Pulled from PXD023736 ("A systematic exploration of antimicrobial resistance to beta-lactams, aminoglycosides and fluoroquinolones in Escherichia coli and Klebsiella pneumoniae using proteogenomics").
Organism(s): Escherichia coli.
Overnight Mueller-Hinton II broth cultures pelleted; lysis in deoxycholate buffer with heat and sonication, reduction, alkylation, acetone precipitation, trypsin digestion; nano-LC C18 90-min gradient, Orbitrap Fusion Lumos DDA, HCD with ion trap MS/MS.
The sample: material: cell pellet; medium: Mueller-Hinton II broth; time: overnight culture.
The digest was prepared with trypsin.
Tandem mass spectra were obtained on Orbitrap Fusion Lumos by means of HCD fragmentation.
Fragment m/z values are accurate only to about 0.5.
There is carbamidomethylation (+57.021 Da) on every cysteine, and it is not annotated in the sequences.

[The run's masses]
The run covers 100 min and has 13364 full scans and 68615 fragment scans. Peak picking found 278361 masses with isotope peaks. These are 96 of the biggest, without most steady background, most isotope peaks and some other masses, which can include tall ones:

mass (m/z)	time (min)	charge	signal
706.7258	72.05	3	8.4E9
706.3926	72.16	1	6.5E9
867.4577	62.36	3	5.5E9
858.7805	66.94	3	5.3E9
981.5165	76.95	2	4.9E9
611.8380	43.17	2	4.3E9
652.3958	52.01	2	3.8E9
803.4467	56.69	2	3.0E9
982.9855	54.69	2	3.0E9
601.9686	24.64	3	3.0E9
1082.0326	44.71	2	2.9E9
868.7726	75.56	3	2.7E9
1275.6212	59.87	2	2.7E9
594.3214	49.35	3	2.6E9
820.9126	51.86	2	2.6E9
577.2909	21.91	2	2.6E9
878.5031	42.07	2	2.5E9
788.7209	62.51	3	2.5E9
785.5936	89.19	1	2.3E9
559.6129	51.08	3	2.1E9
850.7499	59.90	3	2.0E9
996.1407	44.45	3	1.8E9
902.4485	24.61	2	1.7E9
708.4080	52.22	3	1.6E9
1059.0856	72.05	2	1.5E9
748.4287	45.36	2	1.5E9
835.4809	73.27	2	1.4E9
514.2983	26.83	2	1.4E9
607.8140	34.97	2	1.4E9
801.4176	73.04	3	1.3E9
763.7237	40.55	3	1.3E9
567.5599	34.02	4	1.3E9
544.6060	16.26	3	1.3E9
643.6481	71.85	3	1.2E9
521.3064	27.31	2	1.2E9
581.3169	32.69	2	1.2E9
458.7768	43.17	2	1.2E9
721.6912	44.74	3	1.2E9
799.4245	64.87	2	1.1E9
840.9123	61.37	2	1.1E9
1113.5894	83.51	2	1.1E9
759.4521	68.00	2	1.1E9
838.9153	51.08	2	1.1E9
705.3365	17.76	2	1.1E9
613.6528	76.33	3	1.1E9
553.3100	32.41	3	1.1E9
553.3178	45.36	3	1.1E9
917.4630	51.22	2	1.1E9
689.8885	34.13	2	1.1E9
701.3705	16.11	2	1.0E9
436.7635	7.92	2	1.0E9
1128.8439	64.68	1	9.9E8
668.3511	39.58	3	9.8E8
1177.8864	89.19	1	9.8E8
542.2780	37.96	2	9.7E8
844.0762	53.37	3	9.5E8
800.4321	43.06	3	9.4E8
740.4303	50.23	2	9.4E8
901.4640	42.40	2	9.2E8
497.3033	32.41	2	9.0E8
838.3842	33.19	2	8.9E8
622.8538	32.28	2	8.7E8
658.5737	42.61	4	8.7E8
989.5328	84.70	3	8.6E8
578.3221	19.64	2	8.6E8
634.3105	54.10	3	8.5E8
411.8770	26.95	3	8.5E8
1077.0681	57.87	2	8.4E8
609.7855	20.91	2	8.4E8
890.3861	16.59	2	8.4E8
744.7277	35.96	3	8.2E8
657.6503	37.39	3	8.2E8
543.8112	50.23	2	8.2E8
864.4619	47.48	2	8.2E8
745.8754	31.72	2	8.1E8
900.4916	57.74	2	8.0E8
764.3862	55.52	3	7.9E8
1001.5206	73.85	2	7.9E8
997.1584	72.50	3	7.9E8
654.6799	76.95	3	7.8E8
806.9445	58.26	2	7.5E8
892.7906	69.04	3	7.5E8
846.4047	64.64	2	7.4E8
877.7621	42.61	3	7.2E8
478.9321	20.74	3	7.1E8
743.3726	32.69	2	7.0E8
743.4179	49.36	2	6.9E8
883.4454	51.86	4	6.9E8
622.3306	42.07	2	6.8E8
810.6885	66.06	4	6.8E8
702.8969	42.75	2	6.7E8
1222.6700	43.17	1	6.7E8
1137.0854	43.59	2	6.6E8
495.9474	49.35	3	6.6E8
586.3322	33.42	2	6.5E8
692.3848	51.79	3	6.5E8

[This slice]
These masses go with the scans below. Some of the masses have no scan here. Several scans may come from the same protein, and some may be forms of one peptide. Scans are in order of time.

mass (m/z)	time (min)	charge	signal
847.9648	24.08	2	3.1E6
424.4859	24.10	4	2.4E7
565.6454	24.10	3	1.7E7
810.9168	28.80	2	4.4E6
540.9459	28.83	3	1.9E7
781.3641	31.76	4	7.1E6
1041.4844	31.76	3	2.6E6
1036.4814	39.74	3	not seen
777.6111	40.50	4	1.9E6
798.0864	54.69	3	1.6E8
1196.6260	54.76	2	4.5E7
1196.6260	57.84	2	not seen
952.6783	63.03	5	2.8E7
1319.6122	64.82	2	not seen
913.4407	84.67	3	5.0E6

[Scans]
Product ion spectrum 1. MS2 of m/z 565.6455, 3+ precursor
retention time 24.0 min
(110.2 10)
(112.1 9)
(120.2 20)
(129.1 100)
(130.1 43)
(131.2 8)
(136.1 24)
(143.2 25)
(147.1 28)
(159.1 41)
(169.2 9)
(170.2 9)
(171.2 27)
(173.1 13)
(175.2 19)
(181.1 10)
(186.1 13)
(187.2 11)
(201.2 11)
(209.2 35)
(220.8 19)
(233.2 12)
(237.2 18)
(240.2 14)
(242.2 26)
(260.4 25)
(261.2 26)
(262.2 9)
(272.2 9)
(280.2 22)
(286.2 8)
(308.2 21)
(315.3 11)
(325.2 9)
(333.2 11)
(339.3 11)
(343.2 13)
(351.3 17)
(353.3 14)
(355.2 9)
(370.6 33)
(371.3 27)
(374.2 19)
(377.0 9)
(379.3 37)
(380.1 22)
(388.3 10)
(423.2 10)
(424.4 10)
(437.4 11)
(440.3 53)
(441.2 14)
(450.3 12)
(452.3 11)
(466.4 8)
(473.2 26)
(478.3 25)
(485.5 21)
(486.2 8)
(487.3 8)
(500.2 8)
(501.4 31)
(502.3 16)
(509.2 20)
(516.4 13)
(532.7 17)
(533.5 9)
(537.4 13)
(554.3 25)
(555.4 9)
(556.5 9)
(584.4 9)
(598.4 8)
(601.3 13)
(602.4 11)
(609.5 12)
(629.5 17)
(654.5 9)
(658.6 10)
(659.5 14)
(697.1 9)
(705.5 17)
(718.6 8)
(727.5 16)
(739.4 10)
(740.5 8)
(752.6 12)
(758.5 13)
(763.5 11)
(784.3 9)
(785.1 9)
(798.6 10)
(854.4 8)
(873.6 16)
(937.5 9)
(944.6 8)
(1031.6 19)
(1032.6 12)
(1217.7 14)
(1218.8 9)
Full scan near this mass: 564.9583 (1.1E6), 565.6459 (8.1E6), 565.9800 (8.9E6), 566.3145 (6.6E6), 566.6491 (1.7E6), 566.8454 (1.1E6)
What each peak is:
147.1: y1 +K
388.3: y3 +QL
501.4: y4 +L
629.5: y5 +K
758.5: y6 +E
873.6: y7 +D
437.4: y7(2+)
944.6: y8 +A
1031.6: y9 +S
516.4: y9(2+)
1217.7: y10 +W
609.5: y10(2+)
727.5: y12(2+) +HV
798.6: y14(2+) +AA
171.2: b2 +VA
242.2: b3 +A
379.3: b4 +H
478.3: b5 +V
937.5: b9
654.5: b12(2+) +EKL
129.1: y1-H2O
143.2: a2
351.3: a4
718.6: b13(2+) or y12-H2O(2+)
110.2: imm. H
159.1: imm. W
1032.6: y9 isotope
1218.8: y10 isotope
Call: VAAHVWSADEKLQLK, probability 99%

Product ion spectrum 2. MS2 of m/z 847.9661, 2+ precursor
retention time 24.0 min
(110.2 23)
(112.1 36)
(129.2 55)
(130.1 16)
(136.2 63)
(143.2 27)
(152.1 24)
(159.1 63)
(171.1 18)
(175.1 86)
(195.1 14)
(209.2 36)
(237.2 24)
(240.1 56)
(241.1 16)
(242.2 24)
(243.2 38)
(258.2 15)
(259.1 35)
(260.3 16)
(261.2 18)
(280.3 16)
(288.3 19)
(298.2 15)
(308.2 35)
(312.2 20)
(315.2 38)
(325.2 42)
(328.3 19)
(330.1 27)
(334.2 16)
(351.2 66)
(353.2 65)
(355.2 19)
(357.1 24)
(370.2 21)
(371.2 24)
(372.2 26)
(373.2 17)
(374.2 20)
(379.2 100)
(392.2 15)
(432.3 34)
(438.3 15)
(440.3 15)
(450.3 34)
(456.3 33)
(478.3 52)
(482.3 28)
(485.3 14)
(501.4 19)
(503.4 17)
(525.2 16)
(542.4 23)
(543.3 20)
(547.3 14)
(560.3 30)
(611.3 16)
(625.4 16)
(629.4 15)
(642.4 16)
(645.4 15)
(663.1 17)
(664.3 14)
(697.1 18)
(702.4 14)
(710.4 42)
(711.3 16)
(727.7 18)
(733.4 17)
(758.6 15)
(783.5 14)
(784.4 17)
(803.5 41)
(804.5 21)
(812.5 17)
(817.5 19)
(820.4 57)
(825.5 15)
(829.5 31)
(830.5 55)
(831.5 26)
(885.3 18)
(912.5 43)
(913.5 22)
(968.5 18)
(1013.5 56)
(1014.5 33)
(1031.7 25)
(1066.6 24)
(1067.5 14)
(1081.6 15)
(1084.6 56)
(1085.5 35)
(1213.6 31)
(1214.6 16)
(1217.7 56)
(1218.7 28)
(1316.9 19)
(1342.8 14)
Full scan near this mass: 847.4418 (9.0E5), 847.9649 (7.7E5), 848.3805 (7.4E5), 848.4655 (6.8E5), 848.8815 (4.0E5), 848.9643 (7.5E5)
The same neutral mass as scan 1, in a different charge state and at about the same time. The peaks in common include scan 1's b4, b5, y4, y5, y6, y9, y10 and y12(2+).
What each peak is:
501.4: y4
629.4: y5 +K
758.6: y6 +E
1031.7: y9 +SAD
1217.7: y10 +W
1316.9: y11 +V
727.7: y12(2+) +H
171.1: b2 +VA
242.2: b3 +A
379.2: b4 +H
478.3: b5 +V
664.3: b6 +W
1066.6: b10
129.2: y1-H2O
370.2: y3-H2O
371.2: y3-NH3
733.4: b7-H2O
143.2: a2
110.2: imm. H
159.1: imm. W
1067.5: b10 isotope
1218.7: y10 isotope
Call: VAAHVWSADEKLQLK, probability 99%

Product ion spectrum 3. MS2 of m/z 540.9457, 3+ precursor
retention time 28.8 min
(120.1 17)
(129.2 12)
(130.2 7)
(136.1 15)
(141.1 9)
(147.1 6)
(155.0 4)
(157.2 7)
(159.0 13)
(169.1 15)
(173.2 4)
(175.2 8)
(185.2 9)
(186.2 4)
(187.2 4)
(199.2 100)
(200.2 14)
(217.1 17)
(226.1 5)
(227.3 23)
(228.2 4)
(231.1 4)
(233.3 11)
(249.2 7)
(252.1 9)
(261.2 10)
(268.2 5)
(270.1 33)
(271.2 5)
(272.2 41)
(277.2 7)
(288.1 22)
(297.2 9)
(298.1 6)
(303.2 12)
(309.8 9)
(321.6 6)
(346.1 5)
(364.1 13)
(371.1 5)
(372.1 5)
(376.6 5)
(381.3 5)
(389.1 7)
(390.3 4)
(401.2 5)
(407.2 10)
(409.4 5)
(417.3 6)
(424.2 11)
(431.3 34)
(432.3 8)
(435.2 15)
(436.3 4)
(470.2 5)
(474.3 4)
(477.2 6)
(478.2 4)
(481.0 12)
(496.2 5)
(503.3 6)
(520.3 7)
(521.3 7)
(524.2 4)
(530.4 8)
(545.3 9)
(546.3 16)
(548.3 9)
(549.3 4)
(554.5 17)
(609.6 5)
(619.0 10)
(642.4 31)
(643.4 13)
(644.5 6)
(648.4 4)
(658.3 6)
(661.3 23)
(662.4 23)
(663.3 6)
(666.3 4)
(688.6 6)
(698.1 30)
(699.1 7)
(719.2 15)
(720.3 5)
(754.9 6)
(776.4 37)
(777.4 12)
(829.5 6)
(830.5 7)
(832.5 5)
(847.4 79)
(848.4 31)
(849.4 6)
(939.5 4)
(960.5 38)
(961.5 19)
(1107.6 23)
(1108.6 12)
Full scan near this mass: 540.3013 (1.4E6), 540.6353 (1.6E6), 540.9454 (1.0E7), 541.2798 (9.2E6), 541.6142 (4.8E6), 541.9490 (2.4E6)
What each peak is:
147.1: y1 +K
303.2: y2 +R
431.3: y3 +Q
546.3: y4 +D
776.4: y6 +DD
847.4: y7 +A
424.2: y7(2+)
1107.6: y9 +FL
554.5: y9(2+)
619.0: y10(2+) +E
662.4: y11(2+) +S
698.1: y12(2+) +A
227.3: b2 +II
129.2: y1-H2O
545.3: y9-H2O(2+)
496.2: b5-H2O
199.2: a2
270.1: a3
481.0: y8(2+) or b9(2+)
661.3: y5 or b6
960.5: y8 or b9
120.1: imm. F
432.3: y3 isotope
777.4: y6 isotope
848.4: y7 isotope
1108.6: y9 isotope
Call: IIASEFLADDDQRK, probability 99%

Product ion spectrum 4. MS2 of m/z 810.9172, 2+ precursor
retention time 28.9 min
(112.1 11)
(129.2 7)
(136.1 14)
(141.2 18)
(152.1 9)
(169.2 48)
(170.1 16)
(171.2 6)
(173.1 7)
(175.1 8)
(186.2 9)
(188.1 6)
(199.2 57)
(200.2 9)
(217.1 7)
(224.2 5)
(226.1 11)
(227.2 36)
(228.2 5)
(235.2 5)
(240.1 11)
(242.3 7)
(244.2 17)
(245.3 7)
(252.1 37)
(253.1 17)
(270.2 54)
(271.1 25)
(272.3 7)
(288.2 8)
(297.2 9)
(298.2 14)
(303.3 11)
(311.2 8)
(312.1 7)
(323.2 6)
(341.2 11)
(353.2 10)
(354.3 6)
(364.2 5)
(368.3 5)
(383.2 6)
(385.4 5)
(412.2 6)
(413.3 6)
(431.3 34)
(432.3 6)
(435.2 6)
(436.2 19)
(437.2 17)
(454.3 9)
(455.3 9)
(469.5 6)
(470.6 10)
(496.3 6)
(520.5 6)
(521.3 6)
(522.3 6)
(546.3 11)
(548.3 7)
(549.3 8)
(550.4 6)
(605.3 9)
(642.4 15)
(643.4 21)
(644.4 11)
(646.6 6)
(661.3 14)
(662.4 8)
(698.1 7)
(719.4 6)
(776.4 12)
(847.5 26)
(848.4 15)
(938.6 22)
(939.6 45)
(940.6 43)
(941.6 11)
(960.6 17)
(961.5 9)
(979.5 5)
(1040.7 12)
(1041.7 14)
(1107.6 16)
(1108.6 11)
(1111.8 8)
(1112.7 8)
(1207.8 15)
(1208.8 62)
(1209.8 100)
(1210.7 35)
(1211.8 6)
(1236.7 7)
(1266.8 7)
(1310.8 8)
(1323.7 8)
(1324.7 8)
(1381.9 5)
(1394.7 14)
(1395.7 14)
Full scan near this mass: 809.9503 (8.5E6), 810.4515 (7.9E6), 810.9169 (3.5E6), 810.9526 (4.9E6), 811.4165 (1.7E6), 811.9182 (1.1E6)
The same neutral mass as scan 3, in a different charge state and at about the same time. Recurring here: scan 3's b2, y2, y3, y4, y6, y7, y9 and y12(2+).
What each peak is:
303.3: y2 +RK
431.3: y3 +Q
546.3: y4 +D
776.4: y6 +DD
847.5: y7 +A
1107.6: y9 +FL
1236.7: y10 +E
1323.7: y11 +S
1394.7: y12 +A
698.1: y12(2+)
227.2: b2 +II
298.2: b3 +A
385.4: b4 +S
129.2: y1-H2O
368.3: b4-NH3
496.3: b5-H2O
643.4: b6-H2O
199.2: a2
270.2: a3
661.3: y5 or b6
960.6: y8 or b9
432.3: y3 isotope
644.4: b6-H2O isotope
848.4: y7 isotope
1108.6: y9 isotope
1324.7: y11 isotope
1395.7: y12 isotope
Call: IIASEFLADDDQRK, probability 99%

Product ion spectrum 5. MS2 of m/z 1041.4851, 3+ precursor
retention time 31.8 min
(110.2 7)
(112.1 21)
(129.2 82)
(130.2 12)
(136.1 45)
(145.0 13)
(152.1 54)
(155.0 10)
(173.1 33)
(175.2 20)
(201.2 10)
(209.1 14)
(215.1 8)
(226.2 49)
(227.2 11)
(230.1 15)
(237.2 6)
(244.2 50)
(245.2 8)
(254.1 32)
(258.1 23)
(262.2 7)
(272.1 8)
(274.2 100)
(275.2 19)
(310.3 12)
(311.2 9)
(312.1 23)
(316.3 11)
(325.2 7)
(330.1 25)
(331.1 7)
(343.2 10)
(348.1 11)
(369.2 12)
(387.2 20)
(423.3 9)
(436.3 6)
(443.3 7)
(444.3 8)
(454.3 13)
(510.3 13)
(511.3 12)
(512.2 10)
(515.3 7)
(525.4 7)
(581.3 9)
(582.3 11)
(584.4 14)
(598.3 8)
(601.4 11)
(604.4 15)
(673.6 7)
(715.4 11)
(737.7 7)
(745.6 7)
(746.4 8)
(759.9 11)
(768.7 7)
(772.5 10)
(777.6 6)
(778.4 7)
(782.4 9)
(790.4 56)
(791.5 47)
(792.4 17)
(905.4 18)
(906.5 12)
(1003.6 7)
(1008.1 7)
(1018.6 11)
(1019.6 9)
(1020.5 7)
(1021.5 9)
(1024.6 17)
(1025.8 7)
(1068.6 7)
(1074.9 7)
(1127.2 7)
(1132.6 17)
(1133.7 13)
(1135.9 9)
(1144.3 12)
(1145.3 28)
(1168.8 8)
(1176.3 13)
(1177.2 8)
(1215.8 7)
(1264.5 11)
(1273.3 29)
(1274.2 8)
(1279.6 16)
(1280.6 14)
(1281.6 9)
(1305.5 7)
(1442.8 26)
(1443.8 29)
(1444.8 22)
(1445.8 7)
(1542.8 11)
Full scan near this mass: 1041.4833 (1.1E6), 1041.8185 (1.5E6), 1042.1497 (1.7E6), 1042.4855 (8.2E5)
What each peak is:
175.2: y1 +R
274.2: y2 +V
604.4: y5 +QSD
790.4: y7 +GE
905.4: y8 +D
1018.6: y9 +L
1132.6: y10 +N
1279.6: y11 +F
1442.8: y12 +Y
598.3: y15(3+) +NHV
1176.3: y20(2+)
173.1: b2 +AT
272.1: b3 +V
387.2: b4 +D
515.3: b5 +K
258.1: b5(2+)
715.4: y6-H2O
155.0: b2-H2O
254.1: b3-H2O
369.2: b4-H2O
782.4: b14-H2O(2+)
145.0: a2
244.2: a3
136.1: imm. Y
906.5: y8 isotope
1019.6: y9 isotope
1133.7: y10 isotope
1280.6: y11 isotope
1443.8: y12 isotope
Call: ATVDKPCPVNM(+15.99)TNHVYFNLDGEQSDVR, probability 99%

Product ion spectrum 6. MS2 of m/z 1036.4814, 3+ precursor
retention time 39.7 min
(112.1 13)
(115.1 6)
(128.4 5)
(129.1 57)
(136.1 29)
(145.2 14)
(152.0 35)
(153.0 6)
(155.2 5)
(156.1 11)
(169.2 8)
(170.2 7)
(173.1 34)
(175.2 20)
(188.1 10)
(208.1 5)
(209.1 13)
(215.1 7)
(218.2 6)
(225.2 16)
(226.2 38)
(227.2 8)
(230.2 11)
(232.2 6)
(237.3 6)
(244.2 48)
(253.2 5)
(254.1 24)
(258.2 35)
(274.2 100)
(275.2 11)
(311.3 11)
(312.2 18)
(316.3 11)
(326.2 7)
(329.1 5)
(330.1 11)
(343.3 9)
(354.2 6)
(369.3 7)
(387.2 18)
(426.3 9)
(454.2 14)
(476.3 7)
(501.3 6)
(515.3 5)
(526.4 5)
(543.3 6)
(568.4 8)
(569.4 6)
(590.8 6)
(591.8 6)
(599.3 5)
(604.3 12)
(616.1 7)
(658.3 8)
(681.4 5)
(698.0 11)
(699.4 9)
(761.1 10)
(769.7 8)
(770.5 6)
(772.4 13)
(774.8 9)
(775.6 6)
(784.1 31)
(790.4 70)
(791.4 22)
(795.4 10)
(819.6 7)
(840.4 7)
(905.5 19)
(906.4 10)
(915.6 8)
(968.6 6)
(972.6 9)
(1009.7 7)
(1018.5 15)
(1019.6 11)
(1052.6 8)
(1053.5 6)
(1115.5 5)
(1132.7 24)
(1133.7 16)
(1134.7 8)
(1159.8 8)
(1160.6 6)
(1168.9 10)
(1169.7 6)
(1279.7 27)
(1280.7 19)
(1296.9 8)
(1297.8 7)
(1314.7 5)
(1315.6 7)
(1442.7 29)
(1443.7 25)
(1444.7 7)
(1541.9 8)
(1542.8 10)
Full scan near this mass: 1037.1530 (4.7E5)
What each peak is:
175.2: y1 +R
274.2: y2 +V
476.3: y4 +SD
604.3: y5 +Q
790.4: y7 +GE
905.5: y8 +D
1018.5: y9 +L
1132.7: y10 +N
1279.7: y11 +F
1442.7: y12 +Y
1168.9: y20(2+)
1296.9: y22(2+) +PC
173.1: b2 +AT
387.2: b4 +VD
515.3: b5 +K
258.2: b5(2+)
772.4: b7 +PC
968.6: b9 +PV
1315.6: b12 +N(+0.98)MT
658.3: b12(2+)
784.1: b14(2+) +NH
1115.5: y10-NH3
155.2: b2-H2O
254.1: b3-H2O
369.3: b4-H2O
145.2: a2
244.2: a3
1159.8: b20(2+) or y20-H2O(2+)
136.1: imm. Y
791.4: y7 isotope
906.4: y8 isotope
1019.6: y9 isotope
1133.7: y10 isotope
1280.7: y11 isotope
1443.7: y12 isotope
Call: ATVDKPCPVN(+0.98)MTNHVYFNLDGEQSDVR, probability 50%; alternatively ATVDKPCPVNMTNHVYFN(+0.98)LDGEQSDVR, probability 25%; alternatively ATVDKPCPVNMTN(+0.98)HVYFNLDGEQSDVR, probability 15%

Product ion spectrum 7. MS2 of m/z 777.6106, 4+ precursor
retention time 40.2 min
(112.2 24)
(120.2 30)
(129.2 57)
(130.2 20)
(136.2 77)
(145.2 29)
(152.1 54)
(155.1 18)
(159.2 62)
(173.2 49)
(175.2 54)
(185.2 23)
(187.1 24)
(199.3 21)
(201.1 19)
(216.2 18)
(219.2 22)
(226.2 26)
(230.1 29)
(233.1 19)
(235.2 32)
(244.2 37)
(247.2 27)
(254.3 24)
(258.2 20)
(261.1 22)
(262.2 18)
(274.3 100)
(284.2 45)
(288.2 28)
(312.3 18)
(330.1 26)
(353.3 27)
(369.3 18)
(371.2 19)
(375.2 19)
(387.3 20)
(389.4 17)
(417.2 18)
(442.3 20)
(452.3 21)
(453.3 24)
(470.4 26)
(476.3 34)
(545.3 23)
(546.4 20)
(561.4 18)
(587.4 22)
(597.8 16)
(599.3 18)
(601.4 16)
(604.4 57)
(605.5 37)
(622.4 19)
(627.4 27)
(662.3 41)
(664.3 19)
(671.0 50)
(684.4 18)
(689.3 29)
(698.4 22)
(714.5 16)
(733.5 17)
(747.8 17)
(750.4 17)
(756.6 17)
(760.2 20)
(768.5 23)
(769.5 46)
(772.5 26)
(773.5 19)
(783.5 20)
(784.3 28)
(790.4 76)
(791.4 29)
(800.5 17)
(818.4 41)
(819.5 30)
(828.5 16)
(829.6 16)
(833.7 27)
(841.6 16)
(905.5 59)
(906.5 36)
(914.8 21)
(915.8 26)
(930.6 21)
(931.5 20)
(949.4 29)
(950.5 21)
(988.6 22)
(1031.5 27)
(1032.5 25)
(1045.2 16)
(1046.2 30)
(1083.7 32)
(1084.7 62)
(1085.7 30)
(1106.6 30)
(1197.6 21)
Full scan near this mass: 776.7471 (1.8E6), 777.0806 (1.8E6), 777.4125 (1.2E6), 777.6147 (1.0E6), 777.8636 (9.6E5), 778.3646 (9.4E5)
Against scan 5, the neutral mass is about 15.02 Da lighter. The peaks in common include scan 5's b2, b4, b5(2+), y1, y2, y5, y7 and y8.
What each peak is:
175.2: y1 +R
274.3: y2 +V
389.4: y3 +D
476.3: y4 +S
604.4: y5 +Q
733.5: y6 +E
790.4: y7 +G
905.5: y8 +D
453.3: y8(2+)
173.2: b2 +AT
387.3: b4 +VD
258.2: b5(2+) +K
772.5: b7 +PC
1083.7: b10 +PVN(+0.98)
833.7: b15(2+)
988.6: b17(2+) +YF
371.2: y3-H2O
254.3: b3-H2O
369.3: b4-H2O
145.2: a2
244.2: a3
120.2: imm. F
136.2: imm. Y
791.4: y7 isotope
906.5: y8 isotope
Call: ATVDKPCPVN(+0.98)MTNHVYFNLDGEQSDVR, probability 65%; alternatively ATVDKPCPVNMTN(+0.98)HVYFNLDGEQSDVR, probability 20%; alternatively ATVDKPCPVNMTNHVYFN(+0.98)LDGEQSDVR, probability 5%

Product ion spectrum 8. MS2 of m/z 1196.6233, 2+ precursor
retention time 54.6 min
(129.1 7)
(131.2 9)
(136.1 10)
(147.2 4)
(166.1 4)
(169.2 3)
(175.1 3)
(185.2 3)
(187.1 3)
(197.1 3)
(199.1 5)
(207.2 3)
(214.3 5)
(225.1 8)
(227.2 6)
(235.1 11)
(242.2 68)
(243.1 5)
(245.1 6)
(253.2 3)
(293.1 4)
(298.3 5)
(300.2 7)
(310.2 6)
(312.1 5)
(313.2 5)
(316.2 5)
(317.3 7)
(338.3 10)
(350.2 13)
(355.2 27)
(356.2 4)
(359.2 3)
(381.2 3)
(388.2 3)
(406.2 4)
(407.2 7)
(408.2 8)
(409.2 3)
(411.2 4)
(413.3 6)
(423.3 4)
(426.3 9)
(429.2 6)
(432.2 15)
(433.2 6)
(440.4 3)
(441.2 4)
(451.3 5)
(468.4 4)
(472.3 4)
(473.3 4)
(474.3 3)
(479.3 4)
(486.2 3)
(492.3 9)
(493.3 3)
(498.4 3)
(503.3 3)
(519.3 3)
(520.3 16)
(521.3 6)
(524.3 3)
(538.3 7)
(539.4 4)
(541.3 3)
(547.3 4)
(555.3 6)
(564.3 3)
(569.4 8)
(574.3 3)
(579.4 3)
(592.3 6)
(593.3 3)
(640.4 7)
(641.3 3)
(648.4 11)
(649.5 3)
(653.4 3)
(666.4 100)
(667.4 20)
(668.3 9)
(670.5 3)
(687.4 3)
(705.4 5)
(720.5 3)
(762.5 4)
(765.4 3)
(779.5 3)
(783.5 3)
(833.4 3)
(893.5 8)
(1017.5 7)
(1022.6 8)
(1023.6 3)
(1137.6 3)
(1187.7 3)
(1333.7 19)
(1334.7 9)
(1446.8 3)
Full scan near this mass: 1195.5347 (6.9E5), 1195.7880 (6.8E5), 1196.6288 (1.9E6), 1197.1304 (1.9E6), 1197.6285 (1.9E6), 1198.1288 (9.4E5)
What each peak is:
147.2: y1 +K
317.3: y3 +GL
432.2: y4 +D
569.4: y5 +H
666.4: y6 +P
779.5: y7 +I
893.5: y9 +GG
1022.6: y10 +E
1137.6: y11 +D
1333.7: y13 +PV
1446.8: y14 +L
242.2: b2 +LQ
355.2: b3 +I
468.4: b4 +L
539.4: b5 +A
783.5: b7 +DE
129.1: y1-H2O
300.2: y3-NH3
648.4: y6-H2O
762.5: y7-NH3
225.1: b2-NH3
338.3: b3-NH3
451.3: b4-NH3
765.4: b7-H2O
214.3: a2
440.4: a4
136.1: imm. Y
356.2: b3 isotope
649.5: y6-H2O isotope
667.4: y6 isotope
1023.6: y10 isotope
1334.7: y13 isotope
Call: LQILADEYLPVDEGGIPHDGLK, probability 99%

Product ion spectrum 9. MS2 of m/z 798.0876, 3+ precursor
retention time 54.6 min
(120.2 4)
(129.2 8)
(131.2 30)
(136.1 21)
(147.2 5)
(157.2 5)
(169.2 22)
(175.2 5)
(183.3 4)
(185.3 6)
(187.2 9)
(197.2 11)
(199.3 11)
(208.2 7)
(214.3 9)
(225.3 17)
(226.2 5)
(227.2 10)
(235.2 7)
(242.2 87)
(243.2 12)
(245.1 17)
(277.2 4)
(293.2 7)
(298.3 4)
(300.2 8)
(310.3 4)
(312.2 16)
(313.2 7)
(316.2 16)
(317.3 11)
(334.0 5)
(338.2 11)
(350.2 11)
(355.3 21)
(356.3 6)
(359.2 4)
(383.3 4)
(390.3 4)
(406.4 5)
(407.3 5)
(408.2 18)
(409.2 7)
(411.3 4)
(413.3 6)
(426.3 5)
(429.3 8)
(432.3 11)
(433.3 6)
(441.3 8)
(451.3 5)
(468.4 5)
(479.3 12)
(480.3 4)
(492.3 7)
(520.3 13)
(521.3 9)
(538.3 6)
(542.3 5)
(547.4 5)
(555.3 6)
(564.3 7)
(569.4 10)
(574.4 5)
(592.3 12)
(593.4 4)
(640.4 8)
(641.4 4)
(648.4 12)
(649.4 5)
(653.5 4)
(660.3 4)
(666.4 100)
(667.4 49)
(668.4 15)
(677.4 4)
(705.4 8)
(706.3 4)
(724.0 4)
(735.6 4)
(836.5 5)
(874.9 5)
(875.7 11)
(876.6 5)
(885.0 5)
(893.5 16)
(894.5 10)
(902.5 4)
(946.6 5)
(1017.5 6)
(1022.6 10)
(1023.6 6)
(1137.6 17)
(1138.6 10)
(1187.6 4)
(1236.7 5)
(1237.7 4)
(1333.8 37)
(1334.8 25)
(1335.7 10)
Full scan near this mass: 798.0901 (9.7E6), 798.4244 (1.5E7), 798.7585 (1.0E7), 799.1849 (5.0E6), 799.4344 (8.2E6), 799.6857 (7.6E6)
Same neutral mass as scan 8, in a different charge state and at about the same time. Shared peaks include scan 8's y3, y4, y5, y6, y9, y10, y11 and y13.
What each peak is:
147.2: y1 +K
317.3: y3 +GL
432.3: y4 +D
569.4: y5 +H
666.4: y6 +P
390.3: y7(2+) +I
836.5: y8 +G
893.5: y9 +G
1022.6: y10 +E
1137.6: y11 +D
1236.7: y12 +V
1333.8: y13 +P
724.0: y14(2+) +L
242.2: b2 +LQ
355.3: b3 +I
468.4: b4 +L
946.6: b8
129.2: y1-H2O
300.2: y3-NH3
648.4: y6-H2O
225.3: b2-NH3
338.2: b3-NH3
136.1: imm. Y
356.3: b3 isotope
894.5: y9 isotope
1023.6: y10 isotope
1237.7: y12 isotope
1334.8: y13 isotope
Call: LQILADEYLPVDEGGIPHDGLK, probability 99%

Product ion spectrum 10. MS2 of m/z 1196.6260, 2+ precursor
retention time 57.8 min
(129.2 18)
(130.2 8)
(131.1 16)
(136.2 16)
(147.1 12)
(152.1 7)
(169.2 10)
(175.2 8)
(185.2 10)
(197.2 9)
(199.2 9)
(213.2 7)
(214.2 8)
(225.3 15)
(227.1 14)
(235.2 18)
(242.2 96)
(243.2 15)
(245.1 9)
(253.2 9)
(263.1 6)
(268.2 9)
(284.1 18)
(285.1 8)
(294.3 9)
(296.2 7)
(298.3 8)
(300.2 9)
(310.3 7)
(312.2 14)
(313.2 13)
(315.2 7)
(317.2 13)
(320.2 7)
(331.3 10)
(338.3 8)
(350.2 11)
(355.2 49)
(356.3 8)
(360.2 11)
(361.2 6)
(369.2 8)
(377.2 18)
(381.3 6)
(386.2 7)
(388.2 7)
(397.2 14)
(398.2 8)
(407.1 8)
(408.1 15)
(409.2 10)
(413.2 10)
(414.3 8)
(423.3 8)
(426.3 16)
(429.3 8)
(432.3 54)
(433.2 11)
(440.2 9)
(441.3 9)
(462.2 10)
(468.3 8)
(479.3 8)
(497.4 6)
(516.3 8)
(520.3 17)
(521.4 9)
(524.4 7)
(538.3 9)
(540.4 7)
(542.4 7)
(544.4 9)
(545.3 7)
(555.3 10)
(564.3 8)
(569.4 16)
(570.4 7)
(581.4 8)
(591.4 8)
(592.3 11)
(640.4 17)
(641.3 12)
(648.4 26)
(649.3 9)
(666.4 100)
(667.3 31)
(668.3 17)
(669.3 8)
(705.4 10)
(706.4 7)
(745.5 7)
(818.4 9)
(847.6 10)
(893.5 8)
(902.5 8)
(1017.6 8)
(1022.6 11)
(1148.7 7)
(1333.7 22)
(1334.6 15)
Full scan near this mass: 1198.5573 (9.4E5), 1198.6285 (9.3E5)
The same neutral mass as scan 9, at another charge, but 3 min later. Recurring here: scan 9's y1, y3, y4, y5, y6, y9, y10 and y13.
What each peak is:
147.1: y1 +K
317.2: y3 +GL
432.3: y4 +D
569.4: y5 +H
666.4: y6 +P
893.5: y9 +GGI
1022.6: y10 +E
1333.7: y13 +PVD
242.2: b2 +LQ
355.2: b3 +I
468.3: b4 +L
129.2: y1-H2O
300.2: y3-NH3
648.4: y6-H2O
338.3: b3-NH3
214.2: a2
136.2: imm. Y
356.3: b3 isotope
433.2: y4 isotope
570.4: y5 isotope
667.3: y6 isotope
1334.6: y13 isotope
Call: LQILADEYLPVDEGGIPHDGLK, probability 99%

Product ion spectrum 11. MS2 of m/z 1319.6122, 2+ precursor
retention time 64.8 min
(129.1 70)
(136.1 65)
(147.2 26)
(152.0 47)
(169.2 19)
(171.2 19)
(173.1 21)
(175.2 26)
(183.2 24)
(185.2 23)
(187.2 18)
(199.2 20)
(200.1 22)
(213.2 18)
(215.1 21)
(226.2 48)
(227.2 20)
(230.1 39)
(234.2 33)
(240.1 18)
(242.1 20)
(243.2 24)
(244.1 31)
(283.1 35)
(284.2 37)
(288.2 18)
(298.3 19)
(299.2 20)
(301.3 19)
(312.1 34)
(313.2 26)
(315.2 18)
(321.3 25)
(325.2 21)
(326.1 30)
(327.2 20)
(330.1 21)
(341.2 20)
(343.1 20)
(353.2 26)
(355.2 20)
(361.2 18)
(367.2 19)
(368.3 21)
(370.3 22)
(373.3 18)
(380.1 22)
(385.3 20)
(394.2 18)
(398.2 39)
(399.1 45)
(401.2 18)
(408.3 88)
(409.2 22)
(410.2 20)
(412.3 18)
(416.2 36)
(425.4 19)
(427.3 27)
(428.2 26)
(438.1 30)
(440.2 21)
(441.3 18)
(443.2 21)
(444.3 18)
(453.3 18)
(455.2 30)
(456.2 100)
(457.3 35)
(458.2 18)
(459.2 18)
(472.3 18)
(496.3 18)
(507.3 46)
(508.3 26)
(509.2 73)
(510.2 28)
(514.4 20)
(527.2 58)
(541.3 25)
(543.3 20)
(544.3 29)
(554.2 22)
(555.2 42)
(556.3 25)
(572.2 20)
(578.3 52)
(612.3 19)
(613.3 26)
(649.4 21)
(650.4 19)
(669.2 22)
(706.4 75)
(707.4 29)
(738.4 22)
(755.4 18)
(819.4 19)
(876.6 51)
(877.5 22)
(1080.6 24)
What each peak is: nothing assigned
Call: none found

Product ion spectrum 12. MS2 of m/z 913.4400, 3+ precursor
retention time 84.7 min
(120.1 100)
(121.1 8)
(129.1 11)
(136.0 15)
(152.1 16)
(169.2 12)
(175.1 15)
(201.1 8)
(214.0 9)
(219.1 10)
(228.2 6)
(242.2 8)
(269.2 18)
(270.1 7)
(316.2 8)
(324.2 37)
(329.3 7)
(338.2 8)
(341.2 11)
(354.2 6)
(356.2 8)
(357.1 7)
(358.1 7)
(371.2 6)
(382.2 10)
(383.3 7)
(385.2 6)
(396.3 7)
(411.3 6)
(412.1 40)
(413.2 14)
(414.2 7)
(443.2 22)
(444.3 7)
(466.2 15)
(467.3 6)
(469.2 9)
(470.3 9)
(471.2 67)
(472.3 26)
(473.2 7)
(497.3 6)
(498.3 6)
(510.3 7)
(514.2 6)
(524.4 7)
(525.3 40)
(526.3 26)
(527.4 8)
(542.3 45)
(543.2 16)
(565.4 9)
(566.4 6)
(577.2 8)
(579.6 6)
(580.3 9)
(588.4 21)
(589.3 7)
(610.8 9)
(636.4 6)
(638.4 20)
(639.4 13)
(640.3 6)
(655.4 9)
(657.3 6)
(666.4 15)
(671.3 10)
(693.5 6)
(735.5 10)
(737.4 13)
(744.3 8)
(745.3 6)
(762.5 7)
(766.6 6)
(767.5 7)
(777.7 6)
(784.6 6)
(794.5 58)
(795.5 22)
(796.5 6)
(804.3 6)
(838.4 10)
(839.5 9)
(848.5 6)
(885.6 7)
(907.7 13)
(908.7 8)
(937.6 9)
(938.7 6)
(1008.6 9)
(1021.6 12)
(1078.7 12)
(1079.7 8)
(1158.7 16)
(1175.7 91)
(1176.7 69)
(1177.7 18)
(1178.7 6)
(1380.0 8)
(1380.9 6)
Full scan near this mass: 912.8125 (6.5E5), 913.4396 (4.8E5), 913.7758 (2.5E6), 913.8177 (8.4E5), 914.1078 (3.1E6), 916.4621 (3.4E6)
What each peak is:
175.1: y1 +R
338.2: y2 +Y
466.2: y3 +Q
565.4: y4 +V
666.4: y5 +T
737.4: y6 +A
794.5: y7 +G
1021.6: y9 +NL
1175.7: y11 +PG
588.4: y11(2+)
324.2: b3 +(-17.03)-QVL
471.2: b4 +F
542.3: b5 +A
655.4: b6 +L
1158.7: y11-NH3
525.3: b5-NH3
638.4: b6-NH3
671.3: b13-H2O(2+)
1078.7: y10 or b22-H2O(2+)
120.1: imm. F
136.0: imm. Y
467.3: y3 isotope
472.3: b4 isotope
543.2: b5 isotope
795.5: y7 isotope
1176.7: y11 isotope
Call: (-17.03)-QVLFALSSDDGDQGFPGNLGATVQYR, probability 99%

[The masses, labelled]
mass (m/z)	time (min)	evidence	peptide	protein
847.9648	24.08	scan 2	VAAHVWSADEKLQLK	galM
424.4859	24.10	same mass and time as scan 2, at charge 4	VAAHVWSADEKLQLK	galM
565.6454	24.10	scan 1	VAAHVWSADEKLQLK	galM
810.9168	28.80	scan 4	IIASEFLADDDQRK	galM
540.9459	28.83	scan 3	IIASEFLADDDQRK	galM
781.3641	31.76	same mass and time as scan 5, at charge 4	ATVDKPCPVNM(+15.99)TNHVYFNLDGEQSDVR	galM
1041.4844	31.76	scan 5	ATVDKPCPVNM(+15.99)TNHVYFNLDGEQSDVR	galM
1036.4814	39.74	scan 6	ATVDKPCPVN(+0.98)MTNHVYFNLDGEQSDVR (site uncertain)	galM
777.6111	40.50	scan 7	ATVDKPCPVN(+0.98)MTNHVYFNLDGEQSDVR (site uncertain)	galM
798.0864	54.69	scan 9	LQILADEYLPVDEGGIPHDGLK	galM
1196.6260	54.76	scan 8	LQILADEYLPVDEGGIPHDGLK	galM
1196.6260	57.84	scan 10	LQILADEYLPVDEGGIPHDGLK	galM
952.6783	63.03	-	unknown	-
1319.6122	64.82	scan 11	unknown	-
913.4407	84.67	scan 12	(-17.03)-QVLFALSSDDGDQGFPGNLGATVQYR	galM

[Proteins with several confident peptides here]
- Scans 1, 2, 3, 4, 5, 6, 7, 8, 9, 10 and 12: 5 peptides of Aldose 1-epimerase (galM, P0A9C3). These scans cover residues 124-149, 162-188, 192-213, 227-240 and 259-273 of its 346 residues.